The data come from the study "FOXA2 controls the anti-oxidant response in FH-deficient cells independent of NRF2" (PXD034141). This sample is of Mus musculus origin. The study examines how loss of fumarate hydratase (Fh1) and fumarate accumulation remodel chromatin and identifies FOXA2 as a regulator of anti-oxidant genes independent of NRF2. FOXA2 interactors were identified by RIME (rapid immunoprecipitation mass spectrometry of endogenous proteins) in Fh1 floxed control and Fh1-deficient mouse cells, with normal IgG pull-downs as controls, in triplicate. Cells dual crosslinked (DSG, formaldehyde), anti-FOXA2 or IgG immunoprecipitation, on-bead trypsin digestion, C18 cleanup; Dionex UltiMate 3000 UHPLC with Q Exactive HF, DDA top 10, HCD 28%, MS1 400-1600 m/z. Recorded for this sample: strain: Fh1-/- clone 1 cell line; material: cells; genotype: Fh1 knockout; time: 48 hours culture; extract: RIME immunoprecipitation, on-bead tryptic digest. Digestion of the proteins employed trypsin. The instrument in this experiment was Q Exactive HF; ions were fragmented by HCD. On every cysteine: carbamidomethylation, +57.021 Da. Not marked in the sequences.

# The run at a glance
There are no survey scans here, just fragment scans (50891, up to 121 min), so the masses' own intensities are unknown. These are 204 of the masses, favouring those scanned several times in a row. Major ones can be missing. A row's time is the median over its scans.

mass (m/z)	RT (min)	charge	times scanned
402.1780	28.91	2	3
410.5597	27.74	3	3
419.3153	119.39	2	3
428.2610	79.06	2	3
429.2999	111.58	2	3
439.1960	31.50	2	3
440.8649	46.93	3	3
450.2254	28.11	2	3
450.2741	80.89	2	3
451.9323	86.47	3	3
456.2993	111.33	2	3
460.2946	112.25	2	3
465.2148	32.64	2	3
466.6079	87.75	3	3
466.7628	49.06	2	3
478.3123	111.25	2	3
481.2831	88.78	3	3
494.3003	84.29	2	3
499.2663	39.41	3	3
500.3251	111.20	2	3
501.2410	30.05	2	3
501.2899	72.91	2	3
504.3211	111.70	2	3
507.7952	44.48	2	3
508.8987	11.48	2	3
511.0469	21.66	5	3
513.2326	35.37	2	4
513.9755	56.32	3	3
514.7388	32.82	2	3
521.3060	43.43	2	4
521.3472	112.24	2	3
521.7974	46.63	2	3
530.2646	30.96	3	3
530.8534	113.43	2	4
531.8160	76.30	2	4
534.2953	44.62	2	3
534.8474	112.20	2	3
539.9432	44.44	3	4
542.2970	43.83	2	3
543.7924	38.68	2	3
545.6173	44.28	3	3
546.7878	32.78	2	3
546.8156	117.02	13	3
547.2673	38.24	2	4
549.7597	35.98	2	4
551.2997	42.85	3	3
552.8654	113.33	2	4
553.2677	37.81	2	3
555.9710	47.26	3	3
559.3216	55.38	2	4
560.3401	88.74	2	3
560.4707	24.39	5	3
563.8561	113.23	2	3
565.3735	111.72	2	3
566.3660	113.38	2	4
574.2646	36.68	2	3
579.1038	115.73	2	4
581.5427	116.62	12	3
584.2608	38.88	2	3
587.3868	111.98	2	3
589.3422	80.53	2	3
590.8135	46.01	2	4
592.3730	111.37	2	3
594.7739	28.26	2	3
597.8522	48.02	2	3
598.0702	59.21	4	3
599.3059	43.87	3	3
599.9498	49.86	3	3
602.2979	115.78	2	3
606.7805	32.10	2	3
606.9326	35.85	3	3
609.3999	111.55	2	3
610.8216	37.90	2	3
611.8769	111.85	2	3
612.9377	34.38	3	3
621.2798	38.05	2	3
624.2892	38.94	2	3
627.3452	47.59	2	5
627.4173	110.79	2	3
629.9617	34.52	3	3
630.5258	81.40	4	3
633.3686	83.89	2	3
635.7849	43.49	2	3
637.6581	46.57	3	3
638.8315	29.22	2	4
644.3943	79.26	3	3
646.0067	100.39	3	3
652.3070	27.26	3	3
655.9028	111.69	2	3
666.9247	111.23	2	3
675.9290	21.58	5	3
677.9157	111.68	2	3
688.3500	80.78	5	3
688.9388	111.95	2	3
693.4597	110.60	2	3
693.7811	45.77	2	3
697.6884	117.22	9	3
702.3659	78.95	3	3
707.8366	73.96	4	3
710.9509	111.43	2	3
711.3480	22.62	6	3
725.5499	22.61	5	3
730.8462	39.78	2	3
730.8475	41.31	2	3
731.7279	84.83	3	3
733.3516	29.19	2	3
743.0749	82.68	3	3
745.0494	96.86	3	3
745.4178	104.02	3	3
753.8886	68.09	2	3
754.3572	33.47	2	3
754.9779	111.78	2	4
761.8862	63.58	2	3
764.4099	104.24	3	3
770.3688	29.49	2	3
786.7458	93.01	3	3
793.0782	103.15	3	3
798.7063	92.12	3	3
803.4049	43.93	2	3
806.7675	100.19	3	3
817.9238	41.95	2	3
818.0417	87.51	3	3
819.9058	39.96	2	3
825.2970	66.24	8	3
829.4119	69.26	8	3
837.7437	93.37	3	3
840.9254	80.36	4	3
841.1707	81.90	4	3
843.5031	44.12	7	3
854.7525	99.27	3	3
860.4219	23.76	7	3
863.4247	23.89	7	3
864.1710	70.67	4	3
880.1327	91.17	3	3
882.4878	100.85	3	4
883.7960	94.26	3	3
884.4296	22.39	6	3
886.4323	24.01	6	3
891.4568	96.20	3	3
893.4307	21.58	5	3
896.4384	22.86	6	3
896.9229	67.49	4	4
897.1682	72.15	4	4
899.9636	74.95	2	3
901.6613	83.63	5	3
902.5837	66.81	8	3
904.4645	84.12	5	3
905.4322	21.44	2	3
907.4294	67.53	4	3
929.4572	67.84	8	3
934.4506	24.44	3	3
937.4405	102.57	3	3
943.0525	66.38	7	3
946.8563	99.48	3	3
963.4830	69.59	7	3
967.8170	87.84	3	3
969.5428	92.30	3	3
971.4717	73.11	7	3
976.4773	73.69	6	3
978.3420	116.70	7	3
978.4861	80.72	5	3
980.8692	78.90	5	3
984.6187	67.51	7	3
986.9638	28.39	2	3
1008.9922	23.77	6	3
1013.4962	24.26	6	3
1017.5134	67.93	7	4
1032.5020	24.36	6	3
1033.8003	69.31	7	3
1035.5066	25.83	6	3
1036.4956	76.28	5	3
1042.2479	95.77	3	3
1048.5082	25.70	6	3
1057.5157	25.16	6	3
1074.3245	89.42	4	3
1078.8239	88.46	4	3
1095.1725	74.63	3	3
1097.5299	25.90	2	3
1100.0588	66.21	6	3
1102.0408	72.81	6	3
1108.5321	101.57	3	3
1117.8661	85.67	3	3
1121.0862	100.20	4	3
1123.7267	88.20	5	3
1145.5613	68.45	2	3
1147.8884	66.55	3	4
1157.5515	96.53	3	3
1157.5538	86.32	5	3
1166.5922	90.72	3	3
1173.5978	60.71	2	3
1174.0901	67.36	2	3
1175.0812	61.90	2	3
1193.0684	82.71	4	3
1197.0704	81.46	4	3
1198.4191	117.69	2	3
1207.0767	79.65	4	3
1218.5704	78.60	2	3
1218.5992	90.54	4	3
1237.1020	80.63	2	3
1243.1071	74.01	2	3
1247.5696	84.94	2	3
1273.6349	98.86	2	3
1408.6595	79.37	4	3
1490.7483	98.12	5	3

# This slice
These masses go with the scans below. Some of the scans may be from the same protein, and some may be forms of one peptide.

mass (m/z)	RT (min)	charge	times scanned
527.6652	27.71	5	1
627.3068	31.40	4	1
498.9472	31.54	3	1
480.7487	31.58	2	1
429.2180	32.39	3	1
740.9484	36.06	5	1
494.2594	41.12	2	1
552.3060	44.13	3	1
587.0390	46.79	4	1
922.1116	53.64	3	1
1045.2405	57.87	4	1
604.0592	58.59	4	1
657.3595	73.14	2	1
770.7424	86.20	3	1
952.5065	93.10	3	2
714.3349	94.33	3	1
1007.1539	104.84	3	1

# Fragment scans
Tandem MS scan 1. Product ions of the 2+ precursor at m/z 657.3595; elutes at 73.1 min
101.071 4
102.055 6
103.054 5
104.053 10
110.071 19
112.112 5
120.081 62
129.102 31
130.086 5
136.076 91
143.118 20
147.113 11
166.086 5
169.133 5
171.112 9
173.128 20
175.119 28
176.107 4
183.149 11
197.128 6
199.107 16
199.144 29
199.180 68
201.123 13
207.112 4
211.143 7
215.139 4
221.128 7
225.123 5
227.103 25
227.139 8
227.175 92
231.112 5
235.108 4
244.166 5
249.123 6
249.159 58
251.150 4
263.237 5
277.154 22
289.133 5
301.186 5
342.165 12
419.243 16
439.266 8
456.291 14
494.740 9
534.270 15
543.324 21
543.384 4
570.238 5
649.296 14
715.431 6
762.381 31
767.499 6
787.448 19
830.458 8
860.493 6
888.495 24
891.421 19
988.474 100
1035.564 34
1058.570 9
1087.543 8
Assigned peaks: 102.06: imm(E); 104.05: imm(M); 175.12: y1; 199.18: a2; 227.18: b2; 289.13: y2-NH3; 419.24: y3; 494.74: y8²⁺; 534.27: y4; 570.24: int PEIDD; 649.30: y5; 762.38: y6; 891.42: y7; 988.47: y8; 1087.54: y9
Plausible peptides:
1) LLVPEIDDIMR (prob. 99%)

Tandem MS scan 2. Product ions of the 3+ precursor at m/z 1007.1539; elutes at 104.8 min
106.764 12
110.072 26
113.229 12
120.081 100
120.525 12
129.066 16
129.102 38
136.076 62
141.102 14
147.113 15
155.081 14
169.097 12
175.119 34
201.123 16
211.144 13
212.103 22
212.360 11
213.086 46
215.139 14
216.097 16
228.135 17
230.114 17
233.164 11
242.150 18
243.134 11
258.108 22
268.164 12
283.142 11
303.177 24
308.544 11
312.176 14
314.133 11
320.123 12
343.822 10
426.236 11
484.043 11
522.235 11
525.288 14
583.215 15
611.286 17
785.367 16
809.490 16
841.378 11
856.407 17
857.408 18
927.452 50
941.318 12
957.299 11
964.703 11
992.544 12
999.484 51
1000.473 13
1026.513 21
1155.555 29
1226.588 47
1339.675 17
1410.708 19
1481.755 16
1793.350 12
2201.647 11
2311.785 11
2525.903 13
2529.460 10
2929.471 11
Assigned peaks: 110.07: imm(H); 120.08: imm(F); 175.12: y1; 242.15: int VAA; 258.11: b3-H2O; 268.16: int PAV; 312.18: y2; 314.13: int TPD; 426.24: int PAVSA; 525.29: y4; 611.29: int PDMPAV; 785.37: y6; 856.41: y7; 927.45: y8; 1026.51: y9; 1155.56: y10; 1226.59: y11; 1339.68: y12; 1410.71: y13; 1481.76: y14
Plausible peptides:
1) SSTPDMPAVSAFFSLAALAEVAAMENVHR (prob. 90%)

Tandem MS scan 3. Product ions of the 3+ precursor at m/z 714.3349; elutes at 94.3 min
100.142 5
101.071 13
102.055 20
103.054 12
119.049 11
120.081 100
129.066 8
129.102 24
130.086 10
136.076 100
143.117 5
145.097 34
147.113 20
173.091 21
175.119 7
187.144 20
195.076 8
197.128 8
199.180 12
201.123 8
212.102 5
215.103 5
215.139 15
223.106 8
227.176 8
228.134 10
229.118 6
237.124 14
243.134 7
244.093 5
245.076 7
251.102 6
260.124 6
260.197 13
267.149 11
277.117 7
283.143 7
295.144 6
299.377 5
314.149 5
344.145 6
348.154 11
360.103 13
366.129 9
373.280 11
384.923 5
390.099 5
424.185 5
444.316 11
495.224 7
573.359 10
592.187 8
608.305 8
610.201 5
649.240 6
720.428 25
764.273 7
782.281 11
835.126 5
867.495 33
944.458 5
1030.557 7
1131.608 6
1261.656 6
Assigned peaks: 102.06: imm(E); 120.08: imm(F); 129.10: y1-H2O; 130.09: y1-NH3; 136.08: imm(Y); 145.10: a2; 147.11: y1; 173.09: b2; 187.14: y3²⁺; 199.18: int LL-CO; 201.12: int VE-CO; 215.10: int DV; 223.11: int SY-CO; 227.18: int LL; 229.12: int VE; 245.08: int DE; 251.10: int SY; 260.12: b3; 260.20: y2; 267.15: int FF-CO; 277.12: int FE; 295.14: int FF; 344.15: int EDV; 348.15: int FEA; 360.10: int DED; 366.13: int SYD; 373.28: y3; 424.19: int FFE; 444.32: y4; 495.22: int FFEA; 573.36: y5; 649.24: b6-H2O; 720.43: y6; 764.27: b7-H2O; 782.28: b7; 867.50: y7; 1030.56: y8; 1131.61: y9
Plausible peptides:
1) TASYDEDVETYFFEALLK (prob. 99%)

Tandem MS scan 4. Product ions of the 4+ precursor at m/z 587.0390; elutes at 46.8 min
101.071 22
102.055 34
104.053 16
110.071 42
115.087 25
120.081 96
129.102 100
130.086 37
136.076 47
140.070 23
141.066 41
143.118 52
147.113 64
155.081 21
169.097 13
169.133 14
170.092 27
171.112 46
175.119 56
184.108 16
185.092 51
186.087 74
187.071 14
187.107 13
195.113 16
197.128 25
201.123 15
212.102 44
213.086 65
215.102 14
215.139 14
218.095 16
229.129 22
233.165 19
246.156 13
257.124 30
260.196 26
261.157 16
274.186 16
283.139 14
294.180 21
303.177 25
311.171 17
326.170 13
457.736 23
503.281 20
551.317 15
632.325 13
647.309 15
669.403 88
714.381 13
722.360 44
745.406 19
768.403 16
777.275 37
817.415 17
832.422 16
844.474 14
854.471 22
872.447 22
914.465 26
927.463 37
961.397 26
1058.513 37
Assigned peaks: 102.06: imm(E); 110.07: imm(H); 129.10: y1-H2O; 130.09: y1-NH3; 147.11: y1; 186.09: b3; 187.11: y2-NH3; 229.13: a4; 257.12: b4; 261.16: y3; 503.28: y4; 632.33: y5; 745.41: y6; 844.47: y7
Plausible peptides:
1) GGAAVDPDSGLEHSAHVLEK(glut)GGK (prob. 40%)

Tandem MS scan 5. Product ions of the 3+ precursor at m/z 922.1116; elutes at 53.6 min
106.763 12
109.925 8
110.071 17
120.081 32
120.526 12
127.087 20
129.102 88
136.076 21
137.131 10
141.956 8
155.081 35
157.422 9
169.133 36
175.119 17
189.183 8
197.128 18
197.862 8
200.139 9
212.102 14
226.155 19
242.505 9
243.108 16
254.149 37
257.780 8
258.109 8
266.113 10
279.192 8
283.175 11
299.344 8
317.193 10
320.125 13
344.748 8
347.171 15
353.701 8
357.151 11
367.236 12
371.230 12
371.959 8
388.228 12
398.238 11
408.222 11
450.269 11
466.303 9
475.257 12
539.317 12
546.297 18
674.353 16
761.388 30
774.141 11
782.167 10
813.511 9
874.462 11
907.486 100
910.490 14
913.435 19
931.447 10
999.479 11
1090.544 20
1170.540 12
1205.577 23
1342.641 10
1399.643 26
Assigned peaks: 110.07: imm(H); 136.08: imm(Y); 155.08: b2-H2O; 175.12: y1; 212.10: b3-H2O; 254.15: int GPV; 317.19: y3; 367.24: int GPVL; 371.23: int LTVG; 388.23: y4; 408.22: b5-H2O; 475.26: y5; 539.32: b6; 546.30: y6; 674.35: y7; 761.39: y8; 874.46: y9; 907.49: b10-H2O; 1090.54: y11; 1205.58: y12; 1342.64: y13; 1399.64: y14
Plausible peptides:
1) ATGPVLTVGEGYGYGHDSELSQASAAAR (prob. 90%)

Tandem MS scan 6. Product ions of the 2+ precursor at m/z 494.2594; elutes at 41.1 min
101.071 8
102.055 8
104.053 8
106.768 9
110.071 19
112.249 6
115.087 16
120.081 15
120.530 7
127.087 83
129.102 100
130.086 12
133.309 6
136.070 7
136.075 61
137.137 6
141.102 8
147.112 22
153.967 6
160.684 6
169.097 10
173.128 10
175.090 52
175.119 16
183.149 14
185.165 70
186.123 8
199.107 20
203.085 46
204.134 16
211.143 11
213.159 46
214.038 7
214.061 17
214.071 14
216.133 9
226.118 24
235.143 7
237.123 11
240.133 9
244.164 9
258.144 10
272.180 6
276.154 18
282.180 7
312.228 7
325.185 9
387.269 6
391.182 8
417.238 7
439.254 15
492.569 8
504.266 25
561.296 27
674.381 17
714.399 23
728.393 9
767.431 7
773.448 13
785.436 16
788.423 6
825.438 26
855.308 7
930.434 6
Assigned peaks: 102.06: imm(E); 104.05: imm(M); 129.10: y1-H2O; 130.09: y1-NH3; 147.11: y1; 175.09: a2; 203.09: b2; 258.14: y2-H2O; 276.15: y2; 282.18: int API; 391.18: y3; 439.25: int PILD; 504.27: y4; 714.40: y6; 767.43: y7-H2O; 785.44: y7
Plausible peptides:
1) AMAPILDEK (prob. 99%)

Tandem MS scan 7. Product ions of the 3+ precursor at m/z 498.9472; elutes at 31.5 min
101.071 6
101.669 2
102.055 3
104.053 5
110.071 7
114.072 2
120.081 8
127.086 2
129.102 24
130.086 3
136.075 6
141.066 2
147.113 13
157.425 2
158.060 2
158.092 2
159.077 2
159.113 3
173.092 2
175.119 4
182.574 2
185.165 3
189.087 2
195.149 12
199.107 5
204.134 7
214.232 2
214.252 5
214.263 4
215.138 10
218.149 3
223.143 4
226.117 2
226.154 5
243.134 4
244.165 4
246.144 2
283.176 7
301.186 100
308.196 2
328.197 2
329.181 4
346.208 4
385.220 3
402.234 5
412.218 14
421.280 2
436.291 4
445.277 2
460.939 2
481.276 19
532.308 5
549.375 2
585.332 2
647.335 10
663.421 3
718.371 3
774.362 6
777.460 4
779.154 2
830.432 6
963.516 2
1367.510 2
Assigned peaks: 101.07: imm(Q); 129.10: y1-H2O; 130.09: y1-NH3; 147.11: y1; 218.15: y2; 223.14: y4²⁺; 226.15: b2; 328.20: y3-H2O; 329.18: y3-NH3; 346.21: y3; 436.29: b4; 445.28: y4; 532.31: y5; 549.38: b5; 647.34: y6; 663.42: b6; 718.37: y7; 777.46: b7; 963.52: b9
Plausible peptides:
1) KPPLLNNADSVQAK (prob. 99%)

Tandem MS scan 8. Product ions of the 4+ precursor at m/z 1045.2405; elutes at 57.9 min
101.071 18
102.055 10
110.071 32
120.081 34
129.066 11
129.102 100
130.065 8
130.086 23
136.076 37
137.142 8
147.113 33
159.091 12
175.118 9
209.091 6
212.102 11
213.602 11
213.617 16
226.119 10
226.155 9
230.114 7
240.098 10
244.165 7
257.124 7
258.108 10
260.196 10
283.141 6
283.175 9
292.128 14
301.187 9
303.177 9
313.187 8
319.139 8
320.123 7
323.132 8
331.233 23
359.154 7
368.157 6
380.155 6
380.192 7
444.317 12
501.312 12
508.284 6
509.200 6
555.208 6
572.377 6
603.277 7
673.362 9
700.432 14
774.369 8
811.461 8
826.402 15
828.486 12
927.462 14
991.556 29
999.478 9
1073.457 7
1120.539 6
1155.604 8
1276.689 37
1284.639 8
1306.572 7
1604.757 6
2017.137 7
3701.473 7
Assigned peaks: 101.07: imm(Q); 102.06: a1; 110.07: imm(H); 129.10: y1-H2O; 130.09: y1-NH3; 136.08: imm(Y); 147.11: y1; 159.09: imm(W); 260.20: y2; 313.19: int QLA; 331.23: y3; 359.15: int EQT; 380.19: b3; 444.32: y4; 508.28: b4; 572.38: y5; 700.43: y6; 811.46: y7-NH3; 828.49: y7; 991.56: y8; 1276.69: y11
Plausible peptides:
1) ELHKDVRDEESTGDESWEQTQEGDVGDLYQQQLALK at M+2 (prob. 85%)

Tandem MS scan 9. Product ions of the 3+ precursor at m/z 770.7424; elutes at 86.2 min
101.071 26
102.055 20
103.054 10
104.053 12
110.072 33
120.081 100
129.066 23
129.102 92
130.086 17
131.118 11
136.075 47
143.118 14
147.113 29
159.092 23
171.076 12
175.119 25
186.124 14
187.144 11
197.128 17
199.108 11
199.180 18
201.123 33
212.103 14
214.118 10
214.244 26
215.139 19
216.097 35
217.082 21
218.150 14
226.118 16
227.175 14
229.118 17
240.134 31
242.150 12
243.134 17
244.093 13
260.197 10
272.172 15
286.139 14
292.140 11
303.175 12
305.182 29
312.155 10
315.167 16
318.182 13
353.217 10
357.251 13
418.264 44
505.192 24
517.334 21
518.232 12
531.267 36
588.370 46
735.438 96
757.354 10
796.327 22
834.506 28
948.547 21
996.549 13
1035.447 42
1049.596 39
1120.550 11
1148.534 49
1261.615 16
Assigned peaks: 101.07: imm(Q); 102.06: imm(E); 110.07: imm(H); 120.08: imm(F); 129.10: y1-H2O; 130.09: y1-NH3; 136.08: imm(Y); 147.11: y1; 186.12: int NV-CO; 187.14: int LT-CO; 197.13: int LT-H2O; 199.18: int IL-CO; 201.12: y2-NH3; 214.12: int NV; 215.14: int LT; 216.10: int TN; 218.15: y2; 227.18: int IL; 229.12: int DI; 240.13: b2; 292.14: int PGH; 305.18: y3; 315.17: int TNV; 318.18: int VFA; 418.26: y4; 505.19: int PEYD; 517.33: y5; 518.23: b9²⁺; 531.27: b5; 588.37: y6; 735.44: y7; 757.35: b7; 834.51: y8; 948.55: y9; 1035.45: b9; 1049.60: y10; 1148.53: b10; 1261.62: b11
Plausible peptides:
1) (pyro)-QKPGHPEYDILTNVFAVLSAK (prob. 99%)

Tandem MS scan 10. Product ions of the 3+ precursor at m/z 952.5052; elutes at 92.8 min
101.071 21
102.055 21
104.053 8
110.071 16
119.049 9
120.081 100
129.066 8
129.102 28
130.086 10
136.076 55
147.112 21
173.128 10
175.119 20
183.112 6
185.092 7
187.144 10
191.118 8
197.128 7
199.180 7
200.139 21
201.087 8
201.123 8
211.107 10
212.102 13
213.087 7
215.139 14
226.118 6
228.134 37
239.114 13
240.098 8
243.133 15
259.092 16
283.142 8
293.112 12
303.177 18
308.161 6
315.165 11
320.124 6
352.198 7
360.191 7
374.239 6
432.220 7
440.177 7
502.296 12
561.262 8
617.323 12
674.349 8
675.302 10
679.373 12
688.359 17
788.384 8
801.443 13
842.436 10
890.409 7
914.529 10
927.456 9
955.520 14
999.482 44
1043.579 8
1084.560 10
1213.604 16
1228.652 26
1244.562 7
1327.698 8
Assigned peaks: 101.07: imm(Q); 102.06: imm(E); 110.07: imm(H); 129.10: y1-H2O; 130.09: y1-NH3; 136.08: imm(Y); 147.11: y1; 239.11: b2; 315.17: int TVGG; 352.20: b3; 374.24: y3; 502.30: y4; 617.32: y5; 679.37: b6; 688.36: y6; 801.44: y7; 842.44: b7; 914.53: y8; 955.52: b8; 1043.58: y9; 1084.56: b9; 1213.60: b10; 1228.65: y12
Plausible peptides:
1) THLIDVYLEELTTVGGAELLADQNLK (prob. 99%)

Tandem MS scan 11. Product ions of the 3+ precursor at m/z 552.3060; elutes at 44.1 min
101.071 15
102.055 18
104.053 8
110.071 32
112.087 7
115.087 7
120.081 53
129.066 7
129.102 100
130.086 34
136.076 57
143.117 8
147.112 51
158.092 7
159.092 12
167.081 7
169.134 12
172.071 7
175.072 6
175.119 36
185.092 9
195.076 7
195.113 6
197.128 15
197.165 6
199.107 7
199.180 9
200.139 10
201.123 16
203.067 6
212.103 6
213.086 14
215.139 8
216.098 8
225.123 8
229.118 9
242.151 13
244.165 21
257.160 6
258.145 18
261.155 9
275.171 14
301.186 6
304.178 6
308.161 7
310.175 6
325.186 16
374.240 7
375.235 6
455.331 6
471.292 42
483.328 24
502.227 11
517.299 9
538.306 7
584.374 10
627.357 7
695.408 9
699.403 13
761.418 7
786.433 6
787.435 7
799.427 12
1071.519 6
Assigned peaks: 101.07: imm(Q); 129.10: y1-H2O; 130.09: y1-NH3; 147.11: y1; 242.15: int LGA; 257.16: y2-H2O; 258.15: y2-NH3; 275.17: y2; 325.19: int PVQ; 374.24: y3; 455.33: a5; 471.29: y4; 483.33: b5; 584.37: y5; 695.41: b7; 699.40: y6; 786.43: y7
Plausible peptides:
1) KLGALPDSSSDLPVQK (prob. 99%)

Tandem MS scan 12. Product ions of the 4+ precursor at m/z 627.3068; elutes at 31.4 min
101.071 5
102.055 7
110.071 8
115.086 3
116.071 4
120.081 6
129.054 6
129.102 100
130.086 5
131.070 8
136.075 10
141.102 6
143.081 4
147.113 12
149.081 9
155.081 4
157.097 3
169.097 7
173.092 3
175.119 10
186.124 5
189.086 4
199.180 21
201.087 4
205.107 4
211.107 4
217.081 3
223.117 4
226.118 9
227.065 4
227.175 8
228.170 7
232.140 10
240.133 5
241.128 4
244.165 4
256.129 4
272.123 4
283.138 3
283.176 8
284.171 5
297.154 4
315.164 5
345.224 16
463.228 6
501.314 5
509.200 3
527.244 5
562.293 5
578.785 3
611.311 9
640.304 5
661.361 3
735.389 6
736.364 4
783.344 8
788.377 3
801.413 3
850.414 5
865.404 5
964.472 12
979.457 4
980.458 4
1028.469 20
Assigned peaks: 102.06: imm(E); 110.07: imm(H); 129.10: y1-H2O; 130.09: y1-NH3; 147.11: y1; 199.18: a2; 227.18: b2; 284.17: y2; 735.39: y7; 850.41: y8; 979.46: y9; 980.46: y9+i
Plausible peptides:
1) LLESEKGDTVSPAAEEDSGGHIHK (prob. 90%)

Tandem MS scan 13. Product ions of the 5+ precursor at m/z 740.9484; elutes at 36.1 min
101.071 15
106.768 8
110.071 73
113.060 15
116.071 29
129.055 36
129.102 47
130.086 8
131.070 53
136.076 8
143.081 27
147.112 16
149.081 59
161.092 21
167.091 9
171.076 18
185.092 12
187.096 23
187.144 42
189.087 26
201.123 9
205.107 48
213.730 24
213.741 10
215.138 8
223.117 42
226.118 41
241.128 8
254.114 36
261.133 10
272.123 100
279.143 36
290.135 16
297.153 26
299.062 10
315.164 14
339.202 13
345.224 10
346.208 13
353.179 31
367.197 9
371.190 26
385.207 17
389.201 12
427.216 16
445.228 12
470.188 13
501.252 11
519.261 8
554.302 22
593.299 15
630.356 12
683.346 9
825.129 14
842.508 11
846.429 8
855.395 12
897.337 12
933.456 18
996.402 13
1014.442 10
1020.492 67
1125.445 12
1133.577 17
Assigned peaks: 101.07: imm(Q); 110.07: imm(H); 129.10: y1-H2O; 130.09: y1-NH3; 147.11: y1; 161.09: a2; 171.08: b2-H2O; 189.09: b2; 272.12: b3-H2O; 290.14: b3; 315.16: int AVSG; 339.20: int LPQ; 346.21: y3; 385.21: b4-H2O; 470.19: int PQED; 630.36: y6; 846.43: y8; 933.46: y9; 1020.49: y10; 1133.58: y11
Plausible peptides:
1) STTLPQEDMSKNDAVSGHSQSSAAHISSSEGVQAQK at M+1 (prob. 75%)
2) STTLPQEDMSKN(deam)DAVSGHSQSSAAHISSSEGVQAQK (prob. 10%)

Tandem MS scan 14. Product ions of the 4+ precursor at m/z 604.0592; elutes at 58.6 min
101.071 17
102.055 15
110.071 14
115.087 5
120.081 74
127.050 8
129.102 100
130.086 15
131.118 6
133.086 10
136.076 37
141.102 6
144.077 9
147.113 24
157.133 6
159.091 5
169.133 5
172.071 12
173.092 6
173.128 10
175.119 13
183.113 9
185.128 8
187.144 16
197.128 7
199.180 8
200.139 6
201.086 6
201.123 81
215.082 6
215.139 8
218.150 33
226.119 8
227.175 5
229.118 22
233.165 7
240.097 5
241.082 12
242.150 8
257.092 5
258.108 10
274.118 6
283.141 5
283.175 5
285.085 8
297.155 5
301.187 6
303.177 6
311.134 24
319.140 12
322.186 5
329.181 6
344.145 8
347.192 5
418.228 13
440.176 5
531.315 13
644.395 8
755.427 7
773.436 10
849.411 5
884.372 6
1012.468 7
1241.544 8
Assigned peaks: 101.07: imm(Q); 102.06: imm(E); 110.07: imm(H); 129.10: y1-H2O; 130.09: y1-NH3; 136.08: imm(Y); 147.11: y1; 159.09: imm(W); 200.14: y2-H2O; 201.12: a2; 218.15: y2; 229.12: b2; 329.18: y3-H2O; 347.19: y3; 418.23: y4; 531.32: y5; 644.40: y6
Plausible peptides:
1) (+26)-TTLQQDPSAHVYWESLIAEAK (prob. 35%)

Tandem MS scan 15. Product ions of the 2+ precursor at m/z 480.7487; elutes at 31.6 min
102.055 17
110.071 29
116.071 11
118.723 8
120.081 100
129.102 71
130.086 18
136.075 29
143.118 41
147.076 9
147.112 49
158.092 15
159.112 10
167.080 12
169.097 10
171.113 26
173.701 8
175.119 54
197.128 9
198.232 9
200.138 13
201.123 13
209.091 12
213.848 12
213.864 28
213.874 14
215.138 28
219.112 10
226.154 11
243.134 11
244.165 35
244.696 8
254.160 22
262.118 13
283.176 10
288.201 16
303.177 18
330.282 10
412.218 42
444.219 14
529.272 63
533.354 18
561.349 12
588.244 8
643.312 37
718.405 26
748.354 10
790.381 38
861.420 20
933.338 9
Assigned peaks: 102.06: imm(E); 120.08: imm(F); 143.12: a2; 158.09: y1-NH3; 171.11: b2; 175.12: y1; 303.18: y2; 529.27: b5; 643.31: y5; 790.38: y6; 861.42: y7
Plausible peptides:
1) VAFNPEQR (prob. 99%)

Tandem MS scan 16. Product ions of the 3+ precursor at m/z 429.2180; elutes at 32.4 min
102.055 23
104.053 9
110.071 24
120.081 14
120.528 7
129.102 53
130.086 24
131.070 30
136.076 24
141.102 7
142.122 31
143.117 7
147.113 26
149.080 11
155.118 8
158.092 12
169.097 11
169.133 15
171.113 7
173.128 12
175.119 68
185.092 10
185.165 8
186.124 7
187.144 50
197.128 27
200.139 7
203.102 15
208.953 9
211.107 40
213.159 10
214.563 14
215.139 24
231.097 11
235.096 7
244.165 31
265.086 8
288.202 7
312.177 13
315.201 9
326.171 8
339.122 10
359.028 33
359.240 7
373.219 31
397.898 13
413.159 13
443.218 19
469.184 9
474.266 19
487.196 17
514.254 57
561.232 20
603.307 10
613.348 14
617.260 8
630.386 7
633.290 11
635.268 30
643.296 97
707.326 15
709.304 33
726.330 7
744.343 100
Assigned peaks: 102.06: imm(E); 158.09: y1-NH3; 175.12: y1; 185.09: b2-H2O; 203.10: b2; 726.33: b7-H2O; 744.34: b7
Plausible peptides:
1) TTEPLSDQAAPR (prob. 55%)

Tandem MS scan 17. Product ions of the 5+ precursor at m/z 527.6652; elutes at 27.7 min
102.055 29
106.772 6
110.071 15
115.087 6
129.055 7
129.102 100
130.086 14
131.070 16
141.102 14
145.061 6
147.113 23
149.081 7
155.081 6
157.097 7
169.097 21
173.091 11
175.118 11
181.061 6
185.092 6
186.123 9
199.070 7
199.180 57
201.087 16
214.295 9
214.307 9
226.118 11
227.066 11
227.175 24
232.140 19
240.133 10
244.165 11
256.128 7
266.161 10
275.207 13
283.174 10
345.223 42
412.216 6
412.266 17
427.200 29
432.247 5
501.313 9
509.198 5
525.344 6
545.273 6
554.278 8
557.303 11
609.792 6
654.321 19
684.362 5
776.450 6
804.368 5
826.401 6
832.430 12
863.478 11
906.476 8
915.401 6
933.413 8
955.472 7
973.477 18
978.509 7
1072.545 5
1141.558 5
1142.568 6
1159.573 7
Against scan 12, this peptide measures about 128.09 Da heavier. Shared peaks include that scan's b2 and y1. Moved by the same mass: that scan's y2 to 412.27 (y3 here), y7 to 863.48 (y8 here), y8 to 978.51 (y9 here).
Assigned peaks: 102.06: imm(E); 110.07: imm(H); 129.10: y1-H2O; 130.09: y1-NH3; 147.11: y1; 199.18: a2; 227.18: b2; 240.13: int PAA; 256.13: int SPA; 275.21: y2; 412.27: y3; 432.25: y8²⁺; 525.34: y4; 545.27: y10-H2O²⁺; 554.28: y10²⁺; 609.79: y11-H2O²⁺; 654.32: y12²⁺; 776.45: y7; 863.48: y8; 955.47: b9-H2O; 973.48: b9; 978.51: y9; 1072.55: b10; 1141.56: b11-H2O; 1142.57: b11-NH3; 1159.57: b11
Plausible peptides:
1) LLESEKGDTVSPAAEEDSGGHIHKK (prob. 99%)

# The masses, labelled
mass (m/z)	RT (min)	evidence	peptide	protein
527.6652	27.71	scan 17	LLESEKGDTVSPAAEEDSGGHIHKK	Rrp1b
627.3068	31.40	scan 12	LLESEKGDTVSPAAEEDSGGHIHK	Rrp1b
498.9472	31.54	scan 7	KPPLLNNADSVQAK	Parp1
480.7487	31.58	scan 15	VAFNPEQR	Rrp1b
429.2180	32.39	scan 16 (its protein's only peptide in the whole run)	TTEPLSDQAAPR (uncertain)	Atmin, if the peptide is right (rests on one peptide)
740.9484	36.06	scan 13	STTLPQEDMSKNDAVSGHSQSSAAHISSSEGVQAQK at M+1 (uncertain)	Rrp1b
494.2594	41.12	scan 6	AMAPILDEK	Utp20
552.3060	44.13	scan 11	KLGALPDSSSDLPVQK	Rrp1b
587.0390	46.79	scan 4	GGAAVDPDSGLEHSAHVLEK(glut)GGK (only a guess)	Parp1, if the peptide is right
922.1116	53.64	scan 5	ATGPVLTVGEGYGYGHDSELSQASAAAR	RNA-binding protein 14 (F7BGR7)
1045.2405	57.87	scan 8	ELHKDVRDEESTGDESWEQTQEGDVGDLYQQQLALK at M+2	Utp20
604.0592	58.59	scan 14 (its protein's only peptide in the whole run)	(+26)-TTLQQDPSAHVYWESLIAEAK (only a guess)	If1ha3, if the peptide is right (rests on one peptide)
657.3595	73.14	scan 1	LLVPEIDDIMR	Utp20
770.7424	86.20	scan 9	(pyro)-QKPGHPEYDILTNVFAVLSAK	Utp20
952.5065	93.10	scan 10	THLIDVYLEELTTVGGAELLADQNLK	Rrp1b
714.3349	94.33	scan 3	TASYDEDVETYFFEALLK	Utp20
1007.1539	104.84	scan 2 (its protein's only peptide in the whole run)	SSTPDMPAVSAFFSLAALAEVAAMENVHR	Bbx (rests on one peptide)

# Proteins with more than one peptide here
- Scans 1, 3, 6, 8 and 9: 5 peptides of Small subunit processome component 20 homolog (Utp20, Q5XG71). These scans cover residues 37-54, 773-808, 1223-1243, 1616-1624 and 2236-2246 of its 2788 residues.
- Scans 10, 11, 12, 13, 15 and 17: 6 peptides of Ribosomal RNA processing protein 1 homolog B (Rrp1b, Q91YK2). These scans cover residues 166-191, 353-377, 468-503, 507-522 and 679-686 of its 724 residues.